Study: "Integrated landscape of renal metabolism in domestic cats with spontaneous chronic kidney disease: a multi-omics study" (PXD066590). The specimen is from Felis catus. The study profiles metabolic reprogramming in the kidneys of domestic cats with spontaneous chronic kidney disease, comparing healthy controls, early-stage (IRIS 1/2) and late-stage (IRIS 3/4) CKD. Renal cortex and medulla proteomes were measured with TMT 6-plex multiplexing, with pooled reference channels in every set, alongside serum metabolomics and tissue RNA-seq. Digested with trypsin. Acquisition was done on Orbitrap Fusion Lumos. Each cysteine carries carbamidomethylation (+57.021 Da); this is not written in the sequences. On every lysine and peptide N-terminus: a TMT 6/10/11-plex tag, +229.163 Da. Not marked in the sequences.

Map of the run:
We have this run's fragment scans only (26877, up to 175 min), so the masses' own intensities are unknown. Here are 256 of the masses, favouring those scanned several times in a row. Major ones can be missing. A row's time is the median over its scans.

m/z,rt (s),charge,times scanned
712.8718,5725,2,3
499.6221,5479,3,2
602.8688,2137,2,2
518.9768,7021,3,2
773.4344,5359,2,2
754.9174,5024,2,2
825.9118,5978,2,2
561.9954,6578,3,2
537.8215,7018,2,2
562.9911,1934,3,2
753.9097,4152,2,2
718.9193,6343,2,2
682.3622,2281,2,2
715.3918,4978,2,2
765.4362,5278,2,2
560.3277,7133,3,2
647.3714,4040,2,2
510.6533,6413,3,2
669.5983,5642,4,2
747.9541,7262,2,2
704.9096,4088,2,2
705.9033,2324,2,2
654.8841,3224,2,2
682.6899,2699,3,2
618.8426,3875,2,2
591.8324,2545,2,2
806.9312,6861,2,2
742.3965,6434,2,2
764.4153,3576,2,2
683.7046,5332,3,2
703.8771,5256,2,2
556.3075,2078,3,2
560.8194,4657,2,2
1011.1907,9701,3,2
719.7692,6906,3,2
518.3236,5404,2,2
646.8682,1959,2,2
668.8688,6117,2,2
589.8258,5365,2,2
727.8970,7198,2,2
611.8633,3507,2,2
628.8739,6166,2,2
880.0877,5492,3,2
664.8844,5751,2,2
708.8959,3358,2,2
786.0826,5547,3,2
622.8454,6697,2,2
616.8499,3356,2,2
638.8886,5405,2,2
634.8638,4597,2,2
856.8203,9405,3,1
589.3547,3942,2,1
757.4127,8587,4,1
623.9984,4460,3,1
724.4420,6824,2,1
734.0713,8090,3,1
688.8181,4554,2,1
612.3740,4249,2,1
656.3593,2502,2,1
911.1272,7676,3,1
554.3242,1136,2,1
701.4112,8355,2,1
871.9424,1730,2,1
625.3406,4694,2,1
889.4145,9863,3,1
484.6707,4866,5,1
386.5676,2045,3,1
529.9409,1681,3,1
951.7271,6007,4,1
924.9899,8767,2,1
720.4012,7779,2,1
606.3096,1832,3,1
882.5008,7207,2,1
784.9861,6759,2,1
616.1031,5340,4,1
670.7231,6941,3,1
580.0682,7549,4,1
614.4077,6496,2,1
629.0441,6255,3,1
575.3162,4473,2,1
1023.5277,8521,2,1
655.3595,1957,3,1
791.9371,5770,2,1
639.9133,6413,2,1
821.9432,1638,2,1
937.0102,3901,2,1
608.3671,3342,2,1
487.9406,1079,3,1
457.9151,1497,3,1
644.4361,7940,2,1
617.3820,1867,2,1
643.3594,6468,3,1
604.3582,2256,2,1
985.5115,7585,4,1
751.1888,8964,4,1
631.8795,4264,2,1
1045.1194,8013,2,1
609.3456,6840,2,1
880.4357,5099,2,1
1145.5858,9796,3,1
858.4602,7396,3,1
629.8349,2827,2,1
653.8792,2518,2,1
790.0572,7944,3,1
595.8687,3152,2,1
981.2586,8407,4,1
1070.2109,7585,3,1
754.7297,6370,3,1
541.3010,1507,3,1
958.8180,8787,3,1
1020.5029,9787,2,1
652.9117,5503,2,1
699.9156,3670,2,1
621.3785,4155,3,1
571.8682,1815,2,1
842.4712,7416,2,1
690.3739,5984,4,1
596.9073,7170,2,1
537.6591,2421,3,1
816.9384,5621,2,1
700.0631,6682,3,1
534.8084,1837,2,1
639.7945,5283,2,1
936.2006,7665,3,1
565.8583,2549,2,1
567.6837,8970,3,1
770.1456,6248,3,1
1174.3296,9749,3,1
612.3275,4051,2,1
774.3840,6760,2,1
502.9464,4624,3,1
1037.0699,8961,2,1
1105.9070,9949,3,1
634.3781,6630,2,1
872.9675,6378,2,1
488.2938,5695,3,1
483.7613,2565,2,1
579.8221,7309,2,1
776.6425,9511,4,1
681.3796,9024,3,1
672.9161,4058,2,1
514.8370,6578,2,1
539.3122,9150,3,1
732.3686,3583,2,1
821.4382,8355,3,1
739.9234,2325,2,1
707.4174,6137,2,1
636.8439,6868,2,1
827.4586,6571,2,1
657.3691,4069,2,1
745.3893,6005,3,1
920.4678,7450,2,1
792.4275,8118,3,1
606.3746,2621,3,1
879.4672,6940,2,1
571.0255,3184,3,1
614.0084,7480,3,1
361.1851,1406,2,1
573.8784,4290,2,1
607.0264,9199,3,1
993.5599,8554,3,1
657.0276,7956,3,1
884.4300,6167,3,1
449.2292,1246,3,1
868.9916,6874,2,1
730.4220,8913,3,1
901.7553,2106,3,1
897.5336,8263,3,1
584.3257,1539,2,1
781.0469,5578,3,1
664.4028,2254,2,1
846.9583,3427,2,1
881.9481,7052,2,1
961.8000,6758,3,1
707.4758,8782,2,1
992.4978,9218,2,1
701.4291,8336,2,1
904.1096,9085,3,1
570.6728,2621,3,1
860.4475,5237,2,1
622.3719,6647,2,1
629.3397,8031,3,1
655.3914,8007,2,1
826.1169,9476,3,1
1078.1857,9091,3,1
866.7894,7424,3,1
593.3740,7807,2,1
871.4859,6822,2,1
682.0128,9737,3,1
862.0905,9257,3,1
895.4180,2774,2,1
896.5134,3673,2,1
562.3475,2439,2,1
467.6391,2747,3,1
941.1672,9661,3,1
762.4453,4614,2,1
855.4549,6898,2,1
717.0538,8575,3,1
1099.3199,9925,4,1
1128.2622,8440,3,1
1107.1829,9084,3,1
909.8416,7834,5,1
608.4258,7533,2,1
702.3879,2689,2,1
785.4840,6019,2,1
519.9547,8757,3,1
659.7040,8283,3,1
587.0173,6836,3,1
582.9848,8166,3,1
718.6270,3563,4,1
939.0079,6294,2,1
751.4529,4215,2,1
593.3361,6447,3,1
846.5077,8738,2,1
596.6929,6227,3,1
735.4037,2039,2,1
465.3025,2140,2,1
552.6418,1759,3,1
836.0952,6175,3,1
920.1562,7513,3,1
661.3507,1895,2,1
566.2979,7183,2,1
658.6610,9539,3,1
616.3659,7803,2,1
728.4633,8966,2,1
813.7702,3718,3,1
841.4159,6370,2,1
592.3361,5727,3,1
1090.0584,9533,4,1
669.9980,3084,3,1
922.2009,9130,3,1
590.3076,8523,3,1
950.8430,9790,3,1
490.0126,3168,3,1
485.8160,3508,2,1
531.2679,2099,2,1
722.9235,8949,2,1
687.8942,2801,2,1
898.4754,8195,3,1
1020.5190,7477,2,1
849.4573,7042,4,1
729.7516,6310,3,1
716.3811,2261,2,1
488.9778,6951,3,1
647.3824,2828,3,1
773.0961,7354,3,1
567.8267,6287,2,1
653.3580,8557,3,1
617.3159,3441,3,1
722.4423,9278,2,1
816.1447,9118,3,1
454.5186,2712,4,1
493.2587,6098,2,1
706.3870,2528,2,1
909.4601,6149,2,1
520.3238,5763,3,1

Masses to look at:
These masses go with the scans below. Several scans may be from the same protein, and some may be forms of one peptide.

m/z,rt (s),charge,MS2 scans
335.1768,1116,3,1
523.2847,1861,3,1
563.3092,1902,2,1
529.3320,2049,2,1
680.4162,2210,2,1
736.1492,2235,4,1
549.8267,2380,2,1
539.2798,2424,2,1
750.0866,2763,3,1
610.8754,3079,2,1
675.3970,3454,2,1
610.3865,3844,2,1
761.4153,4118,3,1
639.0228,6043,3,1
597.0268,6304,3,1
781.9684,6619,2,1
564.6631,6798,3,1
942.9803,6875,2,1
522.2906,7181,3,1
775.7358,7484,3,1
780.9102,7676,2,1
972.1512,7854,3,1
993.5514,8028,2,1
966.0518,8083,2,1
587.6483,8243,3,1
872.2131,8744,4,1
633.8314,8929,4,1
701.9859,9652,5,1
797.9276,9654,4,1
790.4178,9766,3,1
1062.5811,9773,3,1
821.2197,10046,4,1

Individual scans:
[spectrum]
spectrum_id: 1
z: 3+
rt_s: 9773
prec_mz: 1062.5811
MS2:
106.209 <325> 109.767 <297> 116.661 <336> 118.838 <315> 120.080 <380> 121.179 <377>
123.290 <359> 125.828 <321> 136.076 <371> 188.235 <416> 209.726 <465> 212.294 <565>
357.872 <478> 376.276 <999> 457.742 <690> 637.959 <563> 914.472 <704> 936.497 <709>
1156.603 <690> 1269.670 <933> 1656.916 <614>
Best hit: QDDVVQLELPVTEAQQLLSACLEK picked at isotope +1
ID confidence: 0.60
Alternatives: anything else (0.40)
Assigned peaks:
376.276,y1
914.472,b6
936.497,y6
1156.603,b8
1269.670,b9

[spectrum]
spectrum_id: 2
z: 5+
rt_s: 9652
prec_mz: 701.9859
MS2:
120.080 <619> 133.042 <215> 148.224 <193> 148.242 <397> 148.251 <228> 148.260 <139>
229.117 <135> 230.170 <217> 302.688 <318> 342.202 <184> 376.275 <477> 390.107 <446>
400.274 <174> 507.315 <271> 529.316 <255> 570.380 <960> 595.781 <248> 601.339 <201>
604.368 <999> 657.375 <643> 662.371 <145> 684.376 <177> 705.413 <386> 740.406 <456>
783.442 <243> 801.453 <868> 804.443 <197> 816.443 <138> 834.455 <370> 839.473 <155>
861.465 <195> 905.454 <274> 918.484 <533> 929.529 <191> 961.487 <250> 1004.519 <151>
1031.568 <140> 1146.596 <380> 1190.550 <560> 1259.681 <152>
Best hit: AVEQFGGIDILVNNASAISLTNTLETPMK picked at isotope +1
ID confidence: 0.95
Assigned peaks:
120.080,imm. F
229.117,int VE
230.170,intact tag
302.688,y3++
342.202,int IDI
376.275,y1
400.274,b2
507.315,y2
529.316,b3
604.368,y3
657.375,b4
705.413,y4
804.443,b5
816.443,y5-H2O
834.455,y5
861.465,b6
918.484,b7
929.529,y6-H2O
1031.568,b8
1146.596,b9
1259.681,b10

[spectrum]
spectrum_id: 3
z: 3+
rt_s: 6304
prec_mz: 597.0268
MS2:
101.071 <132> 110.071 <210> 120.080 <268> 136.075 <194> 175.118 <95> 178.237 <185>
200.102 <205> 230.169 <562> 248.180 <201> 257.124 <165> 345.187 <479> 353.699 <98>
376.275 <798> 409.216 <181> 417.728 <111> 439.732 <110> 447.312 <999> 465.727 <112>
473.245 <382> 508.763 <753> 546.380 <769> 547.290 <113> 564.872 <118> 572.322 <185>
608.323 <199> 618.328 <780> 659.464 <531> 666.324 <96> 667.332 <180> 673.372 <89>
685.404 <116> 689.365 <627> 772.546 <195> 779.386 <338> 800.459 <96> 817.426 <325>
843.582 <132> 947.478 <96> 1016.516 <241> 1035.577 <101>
Best hit: DTTAAQQALLVAK picked at isotope +1
ID confidence: 0.99
Assigned peaks:
101.071,imm. Q
200.102,int AQ
230.169,intact tag
257.124,int QQ
376.275,y1
447.312,y2
546.380,y3
547.290,b3
618.328,b4
659.464,y4
689.365,b5
772.546,y5
817.426,b6
843.582,y6
1016.516,b8

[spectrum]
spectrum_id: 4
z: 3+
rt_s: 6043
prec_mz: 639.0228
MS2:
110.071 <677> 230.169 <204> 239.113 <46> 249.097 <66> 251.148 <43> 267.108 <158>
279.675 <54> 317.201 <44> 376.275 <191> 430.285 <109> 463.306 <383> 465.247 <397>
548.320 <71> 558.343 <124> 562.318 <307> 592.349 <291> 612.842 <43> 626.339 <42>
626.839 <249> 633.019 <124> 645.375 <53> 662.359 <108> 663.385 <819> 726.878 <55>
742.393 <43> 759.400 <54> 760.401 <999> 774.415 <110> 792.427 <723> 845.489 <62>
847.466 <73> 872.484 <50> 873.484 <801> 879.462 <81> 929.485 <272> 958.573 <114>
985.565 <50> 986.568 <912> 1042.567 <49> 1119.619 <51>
Best hit: SLQSDLLHEAESK
ID confidence: 0.99
Assigned peaks:
110.071,imm. H
230.169,intact tag
239.113,int HE-CO
249.097,int HE-H2O
251.148,int LH
267.108,int HE
317.201,b1
376.275,y1
430.285,b2
463.306,y2
465.247,y6++
558.343,b3
562.318,b8++
592.349,y3
626.839,b9++
633.019,precursor-H2O+++
645.375,b4
662.359,b10++
663.385,y4
726.878,b11++
742.393,b5-H2O
760.401,b5
774.415,y5-H2O
792.427,y5
845.489,a6
873.484,b6
929.485,y6
958.573,a7
986.568,b7
1042.567,y7

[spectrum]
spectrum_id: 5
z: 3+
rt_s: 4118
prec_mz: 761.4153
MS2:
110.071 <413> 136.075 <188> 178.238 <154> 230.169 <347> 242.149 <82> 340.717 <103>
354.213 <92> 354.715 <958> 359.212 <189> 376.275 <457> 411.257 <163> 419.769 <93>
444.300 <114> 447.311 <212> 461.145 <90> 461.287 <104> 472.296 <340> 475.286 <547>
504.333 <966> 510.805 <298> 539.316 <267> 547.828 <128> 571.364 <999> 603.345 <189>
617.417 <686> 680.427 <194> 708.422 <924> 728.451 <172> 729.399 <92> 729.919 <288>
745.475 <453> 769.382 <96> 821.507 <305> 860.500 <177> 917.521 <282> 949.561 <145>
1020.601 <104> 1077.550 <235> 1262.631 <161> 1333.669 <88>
Best hit: EIVHLQAGQCGNQIGAK picked at isotope +1
ID confidence: 0.90
Assigned peaks:
110.071,imm. H
230.169,intact tag
242.149,int LQ
354.715,b4++
359.212,b1
376.275,y1
411.257,b5++
444.300,a2
447.311,y2
472.296,b2
475.286,b6++
504.333,y3
510.805,b7++
539.316,b8++
571.364,b3
603.345,b9++
617.417,y4
680.427,a4
708.422,b4
728.451,y5-NH3
745.475,y5
821.507,b5
949.561,b6
1020.601,b7

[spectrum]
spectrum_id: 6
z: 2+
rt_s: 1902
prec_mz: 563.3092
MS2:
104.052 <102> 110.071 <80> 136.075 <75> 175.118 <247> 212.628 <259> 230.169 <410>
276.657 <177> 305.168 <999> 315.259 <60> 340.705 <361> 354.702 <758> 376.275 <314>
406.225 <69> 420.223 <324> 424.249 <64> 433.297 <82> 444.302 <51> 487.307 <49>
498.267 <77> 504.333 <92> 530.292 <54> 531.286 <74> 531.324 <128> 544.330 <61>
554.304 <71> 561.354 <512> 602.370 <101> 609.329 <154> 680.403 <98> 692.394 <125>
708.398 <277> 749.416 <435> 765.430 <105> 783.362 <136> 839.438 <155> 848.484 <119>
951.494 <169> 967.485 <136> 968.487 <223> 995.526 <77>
Best hit: ITASYADR
ID confidence: 0.90
Assigned peaks:
136.075,imm. Y
175.118,y1
230.169,intact tag
315.259,a1
444.302,b2
554.304,precursor-H2O++
602.370,b4
765.430,b5
783.362,y7
951.494,b7

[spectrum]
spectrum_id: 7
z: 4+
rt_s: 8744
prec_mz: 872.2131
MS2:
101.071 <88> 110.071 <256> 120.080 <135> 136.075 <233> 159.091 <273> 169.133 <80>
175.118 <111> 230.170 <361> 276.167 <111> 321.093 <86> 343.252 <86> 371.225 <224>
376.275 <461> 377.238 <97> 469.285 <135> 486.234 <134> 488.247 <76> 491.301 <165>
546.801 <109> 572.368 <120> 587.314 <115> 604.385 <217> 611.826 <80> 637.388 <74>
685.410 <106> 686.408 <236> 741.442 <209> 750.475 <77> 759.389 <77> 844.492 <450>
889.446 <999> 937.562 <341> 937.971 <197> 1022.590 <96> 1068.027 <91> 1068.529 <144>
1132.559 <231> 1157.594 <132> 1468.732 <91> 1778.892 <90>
Best hit: FFIIACDRPQQGDPPYQWVPVHLDK picked at isotope +1
ID confidence: 0.98
Assigned peaks:
101.071,imm. Q
110.071,imm. H
120.080,imm. F
136.075,imm. Y
159.091,imm. W
230.170,intact tag
371.225,y4++
376.275,y1
377.238,b1
469.285,y6++
486.234,int PPYQ
491.301,y2
604.385,y3
637.388,b3
741.442,y4
750.475,b4
889.446,b13++
937.562,y6
937.971,b14++
1068.027,b16++
1068.529,b16++ iso1

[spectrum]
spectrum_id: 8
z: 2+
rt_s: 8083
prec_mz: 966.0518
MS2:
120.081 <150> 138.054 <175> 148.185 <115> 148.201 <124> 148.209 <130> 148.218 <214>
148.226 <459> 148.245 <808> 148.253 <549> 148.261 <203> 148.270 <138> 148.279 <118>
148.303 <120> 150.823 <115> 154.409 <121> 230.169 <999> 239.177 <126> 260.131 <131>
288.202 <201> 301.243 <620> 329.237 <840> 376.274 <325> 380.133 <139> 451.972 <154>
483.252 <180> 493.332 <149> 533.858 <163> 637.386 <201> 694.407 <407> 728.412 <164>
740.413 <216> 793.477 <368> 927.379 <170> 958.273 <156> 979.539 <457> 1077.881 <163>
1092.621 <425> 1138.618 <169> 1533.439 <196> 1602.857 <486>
Best hit: VPAENVLGEVGGGFK
ID confidence: 0.99
Assigned peaks:
120.081,imm. F
230.169,intact tag
301.243,a1
329.237,b1
376.274,y1
637.386,y4
694.407,y5
740.413,b5
793.477,y6
979.539,y8
1092.621,y9
1138.618,b9
1602.857,y14

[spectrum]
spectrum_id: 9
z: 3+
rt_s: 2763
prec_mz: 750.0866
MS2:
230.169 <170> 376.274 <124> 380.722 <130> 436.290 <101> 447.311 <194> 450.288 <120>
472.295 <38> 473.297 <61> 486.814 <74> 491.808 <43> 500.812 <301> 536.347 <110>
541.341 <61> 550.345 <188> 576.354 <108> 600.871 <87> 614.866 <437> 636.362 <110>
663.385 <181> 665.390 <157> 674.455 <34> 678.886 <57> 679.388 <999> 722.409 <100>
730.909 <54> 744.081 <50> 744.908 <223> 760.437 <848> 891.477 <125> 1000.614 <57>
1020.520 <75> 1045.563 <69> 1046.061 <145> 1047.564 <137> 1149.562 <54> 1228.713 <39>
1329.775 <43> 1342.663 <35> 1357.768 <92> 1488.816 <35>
Best hit: SKGPATVEEMPSEAK
ID confidence: 0.99
Assigned peaks:
230.169,intact tag
376.274,y1
380.722,y5++
447.311,y2
450.288,b5++
491.808,b6-H2O++
500.812,b6++
541.341,b7-H2O++
550.345,b7++
576.354,y3
614.866,b8++
663.385,y4
674.455,b2
679.388,b9++
744.081,precursor-H2O+++
744.908,b10++
760.437,y5
891.477,y6
1000.614,b6
1020.520,y7
1149.562,y8
1329.775,a9
1357.768,b9
1488.816,b10

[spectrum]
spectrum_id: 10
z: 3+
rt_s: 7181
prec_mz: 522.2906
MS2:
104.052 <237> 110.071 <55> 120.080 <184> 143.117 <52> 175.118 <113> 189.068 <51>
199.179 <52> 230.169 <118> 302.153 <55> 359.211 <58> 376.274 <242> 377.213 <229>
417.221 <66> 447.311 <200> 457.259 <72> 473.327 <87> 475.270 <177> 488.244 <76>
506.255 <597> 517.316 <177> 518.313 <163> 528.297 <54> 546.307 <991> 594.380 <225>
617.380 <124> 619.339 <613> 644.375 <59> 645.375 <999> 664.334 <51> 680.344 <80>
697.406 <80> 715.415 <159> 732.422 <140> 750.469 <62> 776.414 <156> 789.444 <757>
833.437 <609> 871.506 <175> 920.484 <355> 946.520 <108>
Best hit: ASSAVMGLIETTR
ID confidence: 0.99
Assigned peaks:
104.052,imm. M
175.118,y1
189.068,int MG
230.169,intact tag
302.153,int AVM
377.213,y3
457.259,b3-H2O
475.270,b3
488.244,y4-H2O
506.255,y4
518.313,a4
528.297,b4-H2O
546.307,b4
617.380,a5
619.339,y5
645.375,b5
732.422,y6
776.414,b6
789.444,y7
833.437,b7
920.484,y8
946.520,b8

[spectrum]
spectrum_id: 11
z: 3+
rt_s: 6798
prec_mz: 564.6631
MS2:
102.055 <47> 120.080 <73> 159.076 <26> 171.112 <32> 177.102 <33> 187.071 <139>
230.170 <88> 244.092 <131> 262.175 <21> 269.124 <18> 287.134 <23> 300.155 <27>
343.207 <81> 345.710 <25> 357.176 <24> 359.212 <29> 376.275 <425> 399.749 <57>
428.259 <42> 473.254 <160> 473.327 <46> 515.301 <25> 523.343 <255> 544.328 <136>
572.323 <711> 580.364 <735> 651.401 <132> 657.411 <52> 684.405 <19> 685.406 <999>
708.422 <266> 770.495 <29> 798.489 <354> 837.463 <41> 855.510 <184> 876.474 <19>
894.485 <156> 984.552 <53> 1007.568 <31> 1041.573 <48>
Best hit: ENVLIGEGAGFK
ID confidence: 0.99
Assigned peaks:
102.055,imm. E
120.080,imm. F
159.076,int GE-CO
171.112,int IG
187.071,int GE
230.170,intact tag
244.092,int GEG
262.175,y2++
300.155,int IGE
357.176,int IGEG
359.212,b1
376.275,y1
473.254,b2
523.343,y2
544.328,a3
572.323,b3
580.364,y3
651.401,y4
657.411,a4
685.406,b4
708.422,y5
770.495,a5
798.489,b5
837.463,y6
855.510,b6
876.474,y7-H2O
894.485,y7
984.552,b7
1007.568,y8
1041.573,b8

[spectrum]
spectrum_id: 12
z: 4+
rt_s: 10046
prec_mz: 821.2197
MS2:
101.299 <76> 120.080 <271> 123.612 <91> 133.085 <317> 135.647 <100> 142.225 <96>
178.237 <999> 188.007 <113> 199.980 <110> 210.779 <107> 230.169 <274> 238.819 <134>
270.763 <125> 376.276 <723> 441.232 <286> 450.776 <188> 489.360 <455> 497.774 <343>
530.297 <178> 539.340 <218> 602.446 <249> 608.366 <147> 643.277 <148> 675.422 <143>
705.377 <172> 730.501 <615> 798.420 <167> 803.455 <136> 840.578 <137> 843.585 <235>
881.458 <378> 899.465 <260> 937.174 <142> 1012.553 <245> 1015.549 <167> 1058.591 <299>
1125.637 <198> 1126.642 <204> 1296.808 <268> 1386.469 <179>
Best hit: DIPDGATILVGGFGLCGIPENLIGALLK
ID confidence: 0.90
Assigned peaks:
120.080,imm. F
230.169,intact tag
376.276,y1
489.360,y2
602.446,y3
730.501,y5
798.420,b6
843.585,y6
881.458,b7-H2O
899.465,b7
1012.553,b8
1125.637,b9
1126.642,b9 iso1
1296.808,y10

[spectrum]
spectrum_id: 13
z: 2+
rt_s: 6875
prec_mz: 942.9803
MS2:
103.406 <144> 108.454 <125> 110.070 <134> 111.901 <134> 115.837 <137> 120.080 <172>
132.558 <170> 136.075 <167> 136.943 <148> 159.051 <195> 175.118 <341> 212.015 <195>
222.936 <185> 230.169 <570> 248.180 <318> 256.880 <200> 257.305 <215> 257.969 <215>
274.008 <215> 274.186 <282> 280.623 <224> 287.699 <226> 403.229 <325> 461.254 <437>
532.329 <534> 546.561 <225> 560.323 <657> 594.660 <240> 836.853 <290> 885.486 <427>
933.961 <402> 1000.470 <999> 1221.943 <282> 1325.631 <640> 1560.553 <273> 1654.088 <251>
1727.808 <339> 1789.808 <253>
Best hit: SSGVPIDGFYTEEVR
ID confidence: 0.90
Assigned peaks:
120.080,imm. F
136.075,imm. Y
175.118,y1
230.169,intact tag
274.186,y2
403.229,y3
461.254,b3
532.329,a4
560.323,b4
885.486,b7
1000.470,y8
1325.631,y11

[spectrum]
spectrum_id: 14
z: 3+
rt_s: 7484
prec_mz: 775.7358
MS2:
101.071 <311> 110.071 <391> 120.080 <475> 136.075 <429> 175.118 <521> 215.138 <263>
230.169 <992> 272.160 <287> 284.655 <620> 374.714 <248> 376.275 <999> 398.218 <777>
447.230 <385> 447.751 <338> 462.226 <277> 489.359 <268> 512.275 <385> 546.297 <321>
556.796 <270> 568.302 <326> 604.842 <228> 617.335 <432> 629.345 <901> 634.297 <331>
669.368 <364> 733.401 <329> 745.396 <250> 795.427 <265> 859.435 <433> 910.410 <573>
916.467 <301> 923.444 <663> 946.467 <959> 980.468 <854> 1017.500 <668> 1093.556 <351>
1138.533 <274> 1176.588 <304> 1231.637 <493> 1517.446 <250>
Best hit: LGNDFM[+15.9949]GITLASNQAVSNAR picked at isotope +1
ID confidence: 0.99
Assigned peaks:
101.071,imm. Q
120.080,imm. F
175.118,y1
215.138,int IT
230.169,intact tag
272.160,int GIT
447.230,y4
546.297,y5
556.796,y11-H2O++
617.335,y6
629.345,b4
745.396,y7
859.435,y8
916.467,b7-CH4SO
923.444,b6
946.467,y9
980.468,b7
1017.500,y10
1093.556,b8
1176.588,b9-H2O
1231.637,y12

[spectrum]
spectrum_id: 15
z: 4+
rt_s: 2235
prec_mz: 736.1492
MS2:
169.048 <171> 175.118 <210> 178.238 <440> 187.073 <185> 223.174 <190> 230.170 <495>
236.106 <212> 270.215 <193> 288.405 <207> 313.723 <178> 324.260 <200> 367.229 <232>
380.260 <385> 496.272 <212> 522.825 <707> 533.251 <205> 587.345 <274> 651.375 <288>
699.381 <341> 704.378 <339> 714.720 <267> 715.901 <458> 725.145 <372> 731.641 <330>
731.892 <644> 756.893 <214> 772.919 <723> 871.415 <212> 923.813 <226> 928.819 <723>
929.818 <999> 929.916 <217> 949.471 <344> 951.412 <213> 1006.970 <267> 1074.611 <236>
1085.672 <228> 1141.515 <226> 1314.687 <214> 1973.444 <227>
Best hit: KTAGIDEQENWHEGKENIR
ID confidence: 0.99
Assigned peaks:
175.118,y1
187.073,int EG
230.170,intact tag
380.260,b3++
522.825,b6++
587.345,b7++
651.375,b8++
699.381,y9++
715.901,b9++
731.641,precursor-H2O++++
731.892,precursor-NH3++++
772.919,b10++
949.471,y13++
1074.611,y7

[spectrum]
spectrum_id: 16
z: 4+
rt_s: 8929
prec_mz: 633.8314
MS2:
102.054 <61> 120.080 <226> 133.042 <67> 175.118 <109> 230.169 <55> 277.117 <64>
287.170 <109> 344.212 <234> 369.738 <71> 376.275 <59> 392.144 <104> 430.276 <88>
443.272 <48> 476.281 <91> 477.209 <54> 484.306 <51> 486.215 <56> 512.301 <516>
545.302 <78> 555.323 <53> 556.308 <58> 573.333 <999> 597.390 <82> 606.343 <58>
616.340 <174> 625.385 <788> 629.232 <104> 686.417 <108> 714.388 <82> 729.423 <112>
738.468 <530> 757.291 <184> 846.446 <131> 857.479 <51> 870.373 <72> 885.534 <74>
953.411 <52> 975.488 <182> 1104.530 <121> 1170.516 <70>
Best hit: NPAIIFEDANLEECIPTTVR picked at isotope +1
ID confidence: 0.99
Assigned peaks:
102.054,imm. E
120.080,imm. F
133.042,imm. C(cam)
175.118,y1
230.169,intact tag
277.117,int FE
287.170,y5++
344.212,b1
392.144,int FED
476.281,y4
484.306,a3
486.215,int NLEE
512.301,b3
555.323,y5-H2O
556.308,y5-NH3
573.333,y5
597.390,a4
625.385,b4
686.417,y6
738.468,b5
846.446,y7
885.534,b6
975.488,y8
1104.530,y9

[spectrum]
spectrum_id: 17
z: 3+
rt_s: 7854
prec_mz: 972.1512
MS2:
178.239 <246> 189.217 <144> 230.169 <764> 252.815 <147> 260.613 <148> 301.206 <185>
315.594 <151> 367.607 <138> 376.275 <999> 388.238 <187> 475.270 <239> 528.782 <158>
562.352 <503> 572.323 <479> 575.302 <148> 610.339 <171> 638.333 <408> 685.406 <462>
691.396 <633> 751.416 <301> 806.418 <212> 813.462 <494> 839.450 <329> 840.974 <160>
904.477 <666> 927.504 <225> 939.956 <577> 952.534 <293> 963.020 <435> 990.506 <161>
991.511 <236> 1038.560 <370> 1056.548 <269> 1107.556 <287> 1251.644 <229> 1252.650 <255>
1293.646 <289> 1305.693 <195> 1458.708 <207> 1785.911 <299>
Best hit: AEAALQNESLSDYSVDDECLVK
ID confidence: 0.90
Assigned peaks:
230.169,intact tag
301.206,b1
376.275,y1
572.323,b4
685.406,b5
813.462,b6
927.504,b7
1056.548,b8
1107.556,y7
1293.646,y9
1458.708,b12

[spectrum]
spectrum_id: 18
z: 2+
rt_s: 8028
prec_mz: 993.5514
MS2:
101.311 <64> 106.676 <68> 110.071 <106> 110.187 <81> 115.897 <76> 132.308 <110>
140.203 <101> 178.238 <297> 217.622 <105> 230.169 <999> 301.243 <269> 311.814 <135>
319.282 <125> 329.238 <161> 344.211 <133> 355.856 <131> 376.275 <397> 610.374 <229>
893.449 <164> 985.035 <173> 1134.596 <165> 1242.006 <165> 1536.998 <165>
Best hit: VENFSSIQELYAK
ID confidence: 0.90
Assigned peaks:
230.169,intact tag
301.243,a1
329.238,b1
376.275,y1
610.374,y3
893.449,b6
985.035,precursor-NH3++
1134.596,b8

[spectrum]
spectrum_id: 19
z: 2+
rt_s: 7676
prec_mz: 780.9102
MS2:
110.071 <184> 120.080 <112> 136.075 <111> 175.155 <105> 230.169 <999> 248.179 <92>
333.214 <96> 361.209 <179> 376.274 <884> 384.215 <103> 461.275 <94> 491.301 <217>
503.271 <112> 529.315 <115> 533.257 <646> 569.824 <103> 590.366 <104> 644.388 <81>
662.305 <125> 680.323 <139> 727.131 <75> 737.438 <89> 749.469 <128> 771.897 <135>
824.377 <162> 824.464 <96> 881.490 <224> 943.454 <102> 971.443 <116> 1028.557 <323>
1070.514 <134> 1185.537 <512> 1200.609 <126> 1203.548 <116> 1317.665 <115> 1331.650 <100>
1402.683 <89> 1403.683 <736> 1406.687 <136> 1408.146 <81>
Best hit: MGDFGSFVDK
ID confidence: 0.99
Assigned peaks:
120.080,imm. F
230.169,intact tag
333.214,a1
361.209,b1
376.274,y1
491.301,y2
533.257,b3
590.366,y3
680.323,b4
737.438,y4
771.897,precursor-H2O++
824.377,b6
824.464,y5
881.490,y6
943.454,a7
971.443,b7
1028.557,y7
1070.514,b8
1185.537,b9
1200.609,y9

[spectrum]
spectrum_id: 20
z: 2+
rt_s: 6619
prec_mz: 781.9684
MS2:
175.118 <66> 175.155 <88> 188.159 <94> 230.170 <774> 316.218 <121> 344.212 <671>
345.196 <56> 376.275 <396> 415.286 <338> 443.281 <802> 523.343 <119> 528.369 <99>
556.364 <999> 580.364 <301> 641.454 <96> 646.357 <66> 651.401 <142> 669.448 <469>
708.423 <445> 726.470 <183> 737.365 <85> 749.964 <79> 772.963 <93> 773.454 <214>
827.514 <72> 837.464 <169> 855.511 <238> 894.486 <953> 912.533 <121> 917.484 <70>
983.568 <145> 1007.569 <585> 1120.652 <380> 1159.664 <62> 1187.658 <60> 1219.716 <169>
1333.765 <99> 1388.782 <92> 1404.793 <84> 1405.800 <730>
Compared with scan 11, the neutral mass is about 129.05 Da lighter. Shared peaks include scan 11's y1, y2, y3, y4, y5, y6, y7 and y8. Moved by the same mass: scan 11's b2 to 344.212 (b1 here), b3 to 443.281 (b2 here), b4 to 556.364 (b3 here), b5 to 669.448 (b4 here), b6 to 726.470 (b5 here).
Best hit: NVLIGEGAGFK
ID confidence: 0.99
Assigned peaks:
230.170,intact tag
316.218,a1
344.212,b1
376.275,y1
415.286,a2
443.281,b2
523.343,y2
528.369,a3
556.364,b3
580.364,y3
641.454,a4
651.401,y4
669.448,b4
708.423,y5
726.470,b5
772.963,precursor-H2O++
773.454,precursor-NH3++
827.514,a6
837.464,y6
855.511,b6
894.486,y7
912.533,b7
983.568,b8
1007.569,y8
1120.652,y9
1159.664,a10
1187.658,b10
1219.716,y10

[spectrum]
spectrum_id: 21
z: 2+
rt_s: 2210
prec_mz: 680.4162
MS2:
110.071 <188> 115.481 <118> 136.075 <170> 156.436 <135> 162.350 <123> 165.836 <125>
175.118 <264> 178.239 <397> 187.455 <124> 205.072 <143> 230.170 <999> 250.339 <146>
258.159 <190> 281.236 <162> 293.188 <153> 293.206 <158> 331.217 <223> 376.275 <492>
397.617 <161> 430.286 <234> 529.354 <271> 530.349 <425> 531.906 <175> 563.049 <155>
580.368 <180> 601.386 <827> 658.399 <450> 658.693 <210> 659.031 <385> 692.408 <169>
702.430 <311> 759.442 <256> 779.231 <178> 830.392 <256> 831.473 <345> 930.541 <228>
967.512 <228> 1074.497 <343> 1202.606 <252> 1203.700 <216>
Best hit: TVVETPQK
ID confidence: 0.99
Assigned peaks:
230.170,intact tag
331.217,b1
376.275,y1
430.286,b2
529.354,b3
601.386,y3
658.399,b4
702.430,y4
759.442,b5
831.473,y5
930.541,y6

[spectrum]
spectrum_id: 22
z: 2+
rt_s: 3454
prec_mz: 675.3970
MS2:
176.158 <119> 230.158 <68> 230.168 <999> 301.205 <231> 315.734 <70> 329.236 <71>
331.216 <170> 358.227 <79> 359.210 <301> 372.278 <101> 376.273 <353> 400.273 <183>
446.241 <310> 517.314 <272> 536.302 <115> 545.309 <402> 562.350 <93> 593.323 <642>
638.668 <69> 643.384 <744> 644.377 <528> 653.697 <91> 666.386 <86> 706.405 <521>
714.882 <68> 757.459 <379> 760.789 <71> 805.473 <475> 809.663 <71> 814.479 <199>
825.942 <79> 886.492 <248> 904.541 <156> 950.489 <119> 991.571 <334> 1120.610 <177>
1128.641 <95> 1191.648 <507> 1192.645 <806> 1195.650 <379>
Best hit: ESVVLGCK
ID confidence: 0.99
Assigned peaks:
230.168,intact tag
331.216,a1
359.210,b1
376.273,y1
446.241,b2
517.314,a3
536.302,y2
545.309,b3
593.323,y3
644.377,b4
666.386,precursor-H2O++
706.405,y4
757.459,b5
805.473,y5
814.479,b6
904.541,y6
991.571,y7

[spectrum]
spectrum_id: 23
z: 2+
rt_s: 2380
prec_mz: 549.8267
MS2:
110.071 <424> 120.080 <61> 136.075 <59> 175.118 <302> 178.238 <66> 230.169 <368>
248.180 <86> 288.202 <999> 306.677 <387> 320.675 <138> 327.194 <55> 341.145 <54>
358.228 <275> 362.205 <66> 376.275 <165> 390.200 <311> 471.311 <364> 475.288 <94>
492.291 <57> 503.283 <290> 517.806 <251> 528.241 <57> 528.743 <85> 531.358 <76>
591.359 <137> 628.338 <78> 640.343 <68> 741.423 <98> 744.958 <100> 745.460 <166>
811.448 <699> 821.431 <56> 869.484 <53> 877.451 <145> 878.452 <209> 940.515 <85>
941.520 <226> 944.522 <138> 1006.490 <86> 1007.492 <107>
Best hit: QLPQDLR
ID confidence: 0.99
Assigned peaks:
175.118,y1
230.169,intact tag
288.202,y2
341.145,int PQD
358.228,b1
471.311,b2
628.338,y5
741.423,y6
811.448,b5

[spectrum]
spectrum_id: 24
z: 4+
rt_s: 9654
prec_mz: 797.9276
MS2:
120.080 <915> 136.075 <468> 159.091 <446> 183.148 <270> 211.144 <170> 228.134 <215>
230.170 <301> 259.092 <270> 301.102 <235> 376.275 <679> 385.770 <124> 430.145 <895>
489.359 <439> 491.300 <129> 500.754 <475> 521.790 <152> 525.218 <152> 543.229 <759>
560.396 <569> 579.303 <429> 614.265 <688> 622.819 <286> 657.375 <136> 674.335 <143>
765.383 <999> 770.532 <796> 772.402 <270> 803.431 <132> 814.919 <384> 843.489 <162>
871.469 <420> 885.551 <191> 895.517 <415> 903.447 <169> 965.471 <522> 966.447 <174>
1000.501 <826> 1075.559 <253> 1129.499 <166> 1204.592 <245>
Best hit: RIEDALDDSIGDVWDFNLDPIALK
ID confidence: 0.90
Assigned peaks:
120.080,imm. F
159.091,imm. W
183.148,int PI-CO
211.144,int PI
228.134,int NL
230.170,intact tag
376.275,y1
385.770,y5++
489.359,y2
521.790,b7++
560.396,y3
579.303,b8++
622.819,b9++
765.383,b12++
770.532,y5
814.919,b13++
965.471,b15++

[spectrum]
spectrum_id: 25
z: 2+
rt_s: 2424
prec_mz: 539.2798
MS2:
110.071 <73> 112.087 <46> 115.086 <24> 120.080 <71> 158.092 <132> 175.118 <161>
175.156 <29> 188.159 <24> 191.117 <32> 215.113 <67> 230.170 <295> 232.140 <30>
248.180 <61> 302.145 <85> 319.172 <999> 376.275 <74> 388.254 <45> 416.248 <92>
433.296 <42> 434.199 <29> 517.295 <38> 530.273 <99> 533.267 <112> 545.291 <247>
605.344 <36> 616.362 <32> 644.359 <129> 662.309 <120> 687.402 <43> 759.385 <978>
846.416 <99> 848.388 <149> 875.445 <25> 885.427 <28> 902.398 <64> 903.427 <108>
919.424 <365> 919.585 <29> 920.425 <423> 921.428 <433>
Best hit: WEVDSGR
ID confidence: 0.99
Assigned peaks:
112.087,imm. R-NH3
158.092,y1-NH3
175.118,y1
215.113,y2-NH3
230.170,intact tag
232.140,y2
302.145,y3-NH3
319.172,y3
388.254,a1
416.248,b1
434.199,y4
517.295,a2
530.273,precursor-H2O++
533.267,y5
545.291,b2
616.362,a3
644.359,b3
662.309,y6
759.385,b4
846.416,b5
885.427,b6-H2O

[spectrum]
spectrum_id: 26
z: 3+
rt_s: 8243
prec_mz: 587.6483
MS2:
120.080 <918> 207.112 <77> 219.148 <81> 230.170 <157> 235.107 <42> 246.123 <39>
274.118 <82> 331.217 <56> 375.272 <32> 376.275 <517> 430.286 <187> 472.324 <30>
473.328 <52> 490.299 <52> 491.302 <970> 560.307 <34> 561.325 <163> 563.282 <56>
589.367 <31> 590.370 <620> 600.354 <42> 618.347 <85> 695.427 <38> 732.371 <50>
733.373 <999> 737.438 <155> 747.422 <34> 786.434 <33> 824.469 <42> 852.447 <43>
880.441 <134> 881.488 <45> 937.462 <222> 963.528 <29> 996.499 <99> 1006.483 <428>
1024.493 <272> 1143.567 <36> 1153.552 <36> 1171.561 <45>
Against scan 19, the neutral mass is about 200.12 Da heavier. Shared peaks include that scan's y1, y2, y3, y4, y5 and y6. Moved by the same mass: scan 19's b1 to 561.325 (b3 here), b3 to 733.373 (b5 here), b4 to 880.441 (b6 here), b6 to 1024.493 (b8 here), b7 to 1171.561 (b9 here).
Best hit: TVMGDFGSFVDK
ID confidence: 0.99
Assigned peaks:
120.080,imm. F
207.112,int SF-CO
230.170,intact tag
235.107,int SF
331.217,b1
376.275,y1
430.286,b2
491.302,y2
561.325,b3
590.370,y3
618.347,b4
733.373,b5
737.438,y4
824.469,y5
852.447,a6
880.441,b6
881.488,y6
937.462,b7
996.499,a8
1006.483,b8-H2O
1024.493,b8
1143.567,a9
1153.552,b9-H2O
1171.561,b9

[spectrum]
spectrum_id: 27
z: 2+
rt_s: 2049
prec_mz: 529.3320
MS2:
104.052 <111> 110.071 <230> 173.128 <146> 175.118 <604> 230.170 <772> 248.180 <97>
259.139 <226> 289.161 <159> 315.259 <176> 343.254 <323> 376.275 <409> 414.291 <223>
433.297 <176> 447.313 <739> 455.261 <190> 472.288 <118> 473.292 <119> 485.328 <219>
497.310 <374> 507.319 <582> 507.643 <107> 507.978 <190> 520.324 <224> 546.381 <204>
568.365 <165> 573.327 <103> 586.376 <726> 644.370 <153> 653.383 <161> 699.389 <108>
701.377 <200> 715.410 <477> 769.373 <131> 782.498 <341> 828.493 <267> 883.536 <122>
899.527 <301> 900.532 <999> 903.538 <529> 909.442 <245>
Best hit: LAATPVTR
ID confidence: 0.99
Assigned peaks:
175.118,y1
230.170,intact tag
259.139,y2-NH3
315.259,a1
343.254,b1
414.291,b2
455.261,y4-NH3
472.288,y4
485.328,b3
520.324,precursor-H2O++
568.365,b4-H2O
586.376,b4
644.370,y6
715.410,y7
782.498,b6
883.536,b7

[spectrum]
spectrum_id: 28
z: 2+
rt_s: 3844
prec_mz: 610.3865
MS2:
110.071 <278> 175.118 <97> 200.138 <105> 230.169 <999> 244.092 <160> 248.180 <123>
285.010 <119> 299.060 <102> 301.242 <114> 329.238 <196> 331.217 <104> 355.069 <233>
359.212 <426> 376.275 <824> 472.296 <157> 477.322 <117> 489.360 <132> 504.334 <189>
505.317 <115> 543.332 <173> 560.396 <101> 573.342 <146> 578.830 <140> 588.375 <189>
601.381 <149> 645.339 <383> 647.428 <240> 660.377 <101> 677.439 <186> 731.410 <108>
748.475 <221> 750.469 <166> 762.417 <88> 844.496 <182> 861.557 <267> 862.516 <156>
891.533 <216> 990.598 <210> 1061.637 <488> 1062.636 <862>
Best hit: ELTSALK
ID confidence: 0.99
Assigned peaks:
230.169,intact tag
331.217,a1
359.212,b1
376.275,y1
472.296,b2
489.360,y2
560.396,y3
573.342,b3
601.381,precursor-H2O++
647.428,y4
660.377,b4
731.410,b5
748.475,y5
844.496,b6
861.557,y6

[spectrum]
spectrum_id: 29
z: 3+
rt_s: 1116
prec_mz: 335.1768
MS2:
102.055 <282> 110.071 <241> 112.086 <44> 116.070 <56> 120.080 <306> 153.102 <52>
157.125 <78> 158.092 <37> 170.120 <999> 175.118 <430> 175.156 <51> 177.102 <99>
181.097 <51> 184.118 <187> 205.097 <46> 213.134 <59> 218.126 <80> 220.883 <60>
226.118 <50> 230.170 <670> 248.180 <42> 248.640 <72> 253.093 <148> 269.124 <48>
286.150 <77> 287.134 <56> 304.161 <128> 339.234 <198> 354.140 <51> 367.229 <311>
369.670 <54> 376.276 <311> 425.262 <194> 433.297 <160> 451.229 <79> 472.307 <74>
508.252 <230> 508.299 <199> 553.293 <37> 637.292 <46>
Best hit: HEGPPHT
ID confidence: 0.95
Assigned peaks:
102.055,y1-H2O
110.071,imm. H
184.118,b1++
226.118,y4++
230.170,intact tag
248.640,b2++
339.234,a1
367.229,b1
451.229,y4
508.252,y5
553.293,b3
637.292,y6

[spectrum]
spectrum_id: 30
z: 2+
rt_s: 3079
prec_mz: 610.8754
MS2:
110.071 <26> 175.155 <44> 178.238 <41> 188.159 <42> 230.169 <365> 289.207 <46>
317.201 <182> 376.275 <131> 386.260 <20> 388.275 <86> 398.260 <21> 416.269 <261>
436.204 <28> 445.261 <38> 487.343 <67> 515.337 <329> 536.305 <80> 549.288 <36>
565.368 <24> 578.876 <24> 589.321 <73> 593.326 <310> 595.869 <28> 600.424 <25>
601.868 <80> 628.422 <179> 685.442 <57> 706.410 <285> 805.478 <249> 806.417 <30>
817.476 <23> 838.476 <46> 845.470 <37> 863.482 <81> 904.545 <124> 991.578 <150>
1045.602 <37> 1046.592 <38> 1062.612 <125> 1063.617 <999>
Relative to scan 22, the neutral mass is about 129.04 Da lighter. Recurring here: scan 22's y1, y2, y3, y4, y5 and y6. Moved by the same mass: that scan's b2 to 317.201 (b1 here), b3 to 416.269 (b2 here), b4 to 515.337 (b3 here), b5 to 628.422 (b4 here), b6 to 685.442 (b5 here).
Best hit: SVVLGCK
ID confidence: 0.99
Assigned peaks:
230.169,intact tag
289.207,a1
317.201,b1
376.275,y1
388.275,a2
398.260,b2-H2O
416.269,b2
487.343,a3
515.337,b3
536.305,y2
593.326,y3
600.424,a4
601.868,precursor-H2O++
628.422,b4
685.442,b5
706.410,y4
805.478,y5
817.476,a6
845.470,b6
904.545,y6

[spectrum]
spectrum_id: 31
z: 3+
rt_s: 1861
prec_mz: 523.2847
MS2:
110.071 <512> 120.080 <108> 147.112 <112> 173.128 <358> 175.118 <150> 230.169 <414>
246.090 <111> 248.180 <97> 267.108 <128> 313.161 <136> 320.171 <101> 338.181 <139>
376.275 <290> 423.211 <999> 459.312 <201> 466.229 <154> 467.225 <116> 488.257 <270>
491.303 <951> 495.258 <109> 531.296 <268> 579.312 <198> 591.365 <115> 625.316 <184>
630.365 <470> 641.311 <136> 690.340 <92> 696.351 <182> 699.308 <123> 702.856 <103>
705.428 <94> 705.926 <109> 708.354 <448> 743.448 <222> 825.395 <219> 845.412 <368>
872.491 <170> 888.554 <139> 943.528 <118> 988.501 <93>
Best hit: DVSVLEAHNQAR
ID confidence: 0.99
Assigned peaks:
110.071,imm. H
175.118,y1
230.169,intact tag
313.161,y5++
488.257,y4
531.296,b3
625.316,y5
630.365,b4
696.351,y6
743.448,b5
825.395,y7
872.491,b6
943.528,b7

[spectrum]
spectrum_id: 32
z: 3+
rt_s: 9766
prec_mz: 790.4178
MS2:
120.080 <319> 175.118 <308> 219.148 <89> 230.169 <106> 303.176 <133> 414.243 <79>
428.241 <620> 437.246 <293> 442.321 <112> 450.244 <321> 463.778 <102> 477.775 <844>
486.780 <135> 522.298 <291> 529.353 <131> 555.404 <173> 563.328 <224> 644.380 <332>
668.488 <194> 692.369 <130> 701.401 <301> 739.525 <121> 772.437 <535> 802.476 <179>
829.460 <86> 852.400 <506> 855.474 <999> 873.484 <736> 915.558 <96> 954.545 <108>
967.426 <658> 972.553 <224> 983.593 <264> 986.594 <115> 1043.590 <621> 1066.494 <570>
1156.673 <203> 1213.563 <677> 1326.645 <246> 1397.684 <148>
Best hit: LSVDGATVALFVDCELFQR
ID confidence: 0.99
Assigned peaks:
120.080,imm. F
175.118,y1
230.169,intact tag
303.176,y2
450.244,y3
529.353,b3
563.328,y4
644.380,b4
692.369,y5
701.401,b5
772.437,b6
852.400,y6
855.474,b7-H2O
873.484,b7
954.545,b8-H2O
967.426,y7
972.553,b8
1043.590,b9
1066.494,y8
1156.673,b10
1213.563,y9
1326.645,y10
1397.684,y11

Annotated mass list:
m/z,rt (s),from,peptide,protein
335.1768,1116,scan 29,HEGPPHT,IL16
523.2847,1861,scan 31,DVSVLEAHNQAR,HS1BP3
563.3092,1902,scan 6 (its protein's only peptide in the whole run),ITASYADR,F11R (rests on one peptide)
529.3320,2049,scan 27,LAATPVTR,AIG1-type G domain-containing protein (A0ABI8AA77)
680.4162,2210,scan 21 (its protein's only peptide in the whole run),TVVETPQK,NDUFV3 (rests on one peptide)
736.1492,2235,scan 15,KTAGIDEQENWHEGKENIR,LAP3
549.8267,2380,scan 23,QLPQDLR,ECHDC3
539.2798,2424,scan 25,WEVDSGR,ALDH1A3
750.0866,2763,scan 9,SKGPATVEEMPSEAK,GIPC2
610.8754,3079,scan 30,SVVLGCK,Ig-like domain-containing protein (A0ABI8AEV8)
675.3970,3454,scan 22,ESVVLGCK,Ig-like domain-containing protein (A0ABI8AEV8)
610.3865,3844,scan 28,ELTSALK,ANXA2
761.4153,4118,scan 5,EIVHLQAGQCGNQIGAK picked at isotope +1,TUBB
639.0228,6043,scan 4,SLQSDLLHEAESK,ECHDC3
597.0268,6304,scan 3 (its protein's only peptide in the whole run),DTTAAQQALLVAK picked at isotope +1,SLC12A7 (rests on one peptide)
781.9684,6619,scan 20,NVLIGEGAGFK,ALDH1A3
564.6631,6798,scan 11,ENVLIGEGAGFK,ALDH1A3
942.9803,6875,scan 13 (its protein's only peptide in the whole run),SSGVPIDGFYTEEVR,NTPCR (rests on one peptide)
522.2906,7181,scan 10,ASSAVMGLIETTR,ECHDC2
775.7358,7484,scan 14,LGNDFM[+15.9949]GITLASNQAVSNAR picked at isotope +1,CALB2
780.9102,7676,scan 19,MGDFGSFVDK,ALB
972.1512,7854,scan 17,AEAALQNESLSDYSVDDECLVK,TTC39B
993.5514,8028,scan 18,VENFSSIQELYAK,GIPC2
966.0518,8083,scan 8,VPAENVLGEVGGGFK,ACADVL
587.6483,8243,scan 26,TVMGDFGSFVDK,ALB
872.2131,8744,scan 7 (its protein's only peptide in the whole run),FFIIACDRPQQGDPPYQWVPVHLDK picked at isotope +1,RNASE6 (rests on one peptide)
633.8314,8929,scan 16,NPAIIFEDANLEECIPTTVR picked at isotope +1,ALDH8A1
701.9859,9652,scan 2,AVEQFGGIDILVNNASAISLTNTLETPMK picked at isotope +1,HSDL2
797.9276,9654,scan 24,RIEDALDDSIGDVWDFNLDPIALK,WASHC4
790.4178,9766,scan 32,LSVDGATVALFVDCELFQR,COL18A1
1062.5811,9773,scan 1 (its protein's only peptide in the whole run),QDDVVQLELPVTEAQQLLSACLEK picked at isotope +1 (uncertain),"BIRC6, if the peptide is right (rests on one peptide)"
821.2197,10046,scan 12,DIPDGATILVGGFGLCGIPENLIGALLK,OXCT1

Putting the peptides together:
- Scans 4 and 23: 2 peptides of Enoyl-CoA hydratase domain-containing protein 3, mitochondrial (ECHDC3, A0ABI7XWY7). These scans cover residues 68-80 and 249-255 of its 342 residues.
- Scans 9 and 18: 2 peptides of PDZ domain-containing protein (GIPC2, A0ABI7XIZ9). These scans cover residues 57-69 and 229-243 of its 313 residues.
- Scans 11, 20 and 25: 3 peptides of Medium-chain specific acyl-CoA dehydrogenase, mitochondrial (ALDH1A3, A0ABI7Y1A1). These scans cover residues 320-331 and 402-408 of its 481 residues.
- Scans 19 and 26: 2 peptides of Albumin (ALB, P49064). These scans cover residues 570-581 of its 608 residues.
- Scans 22 and 30: 2 peptides of Ig-like domain-containing protein (A0ABI8AEV8). These scans cover residues 169-176 of its 349 residues.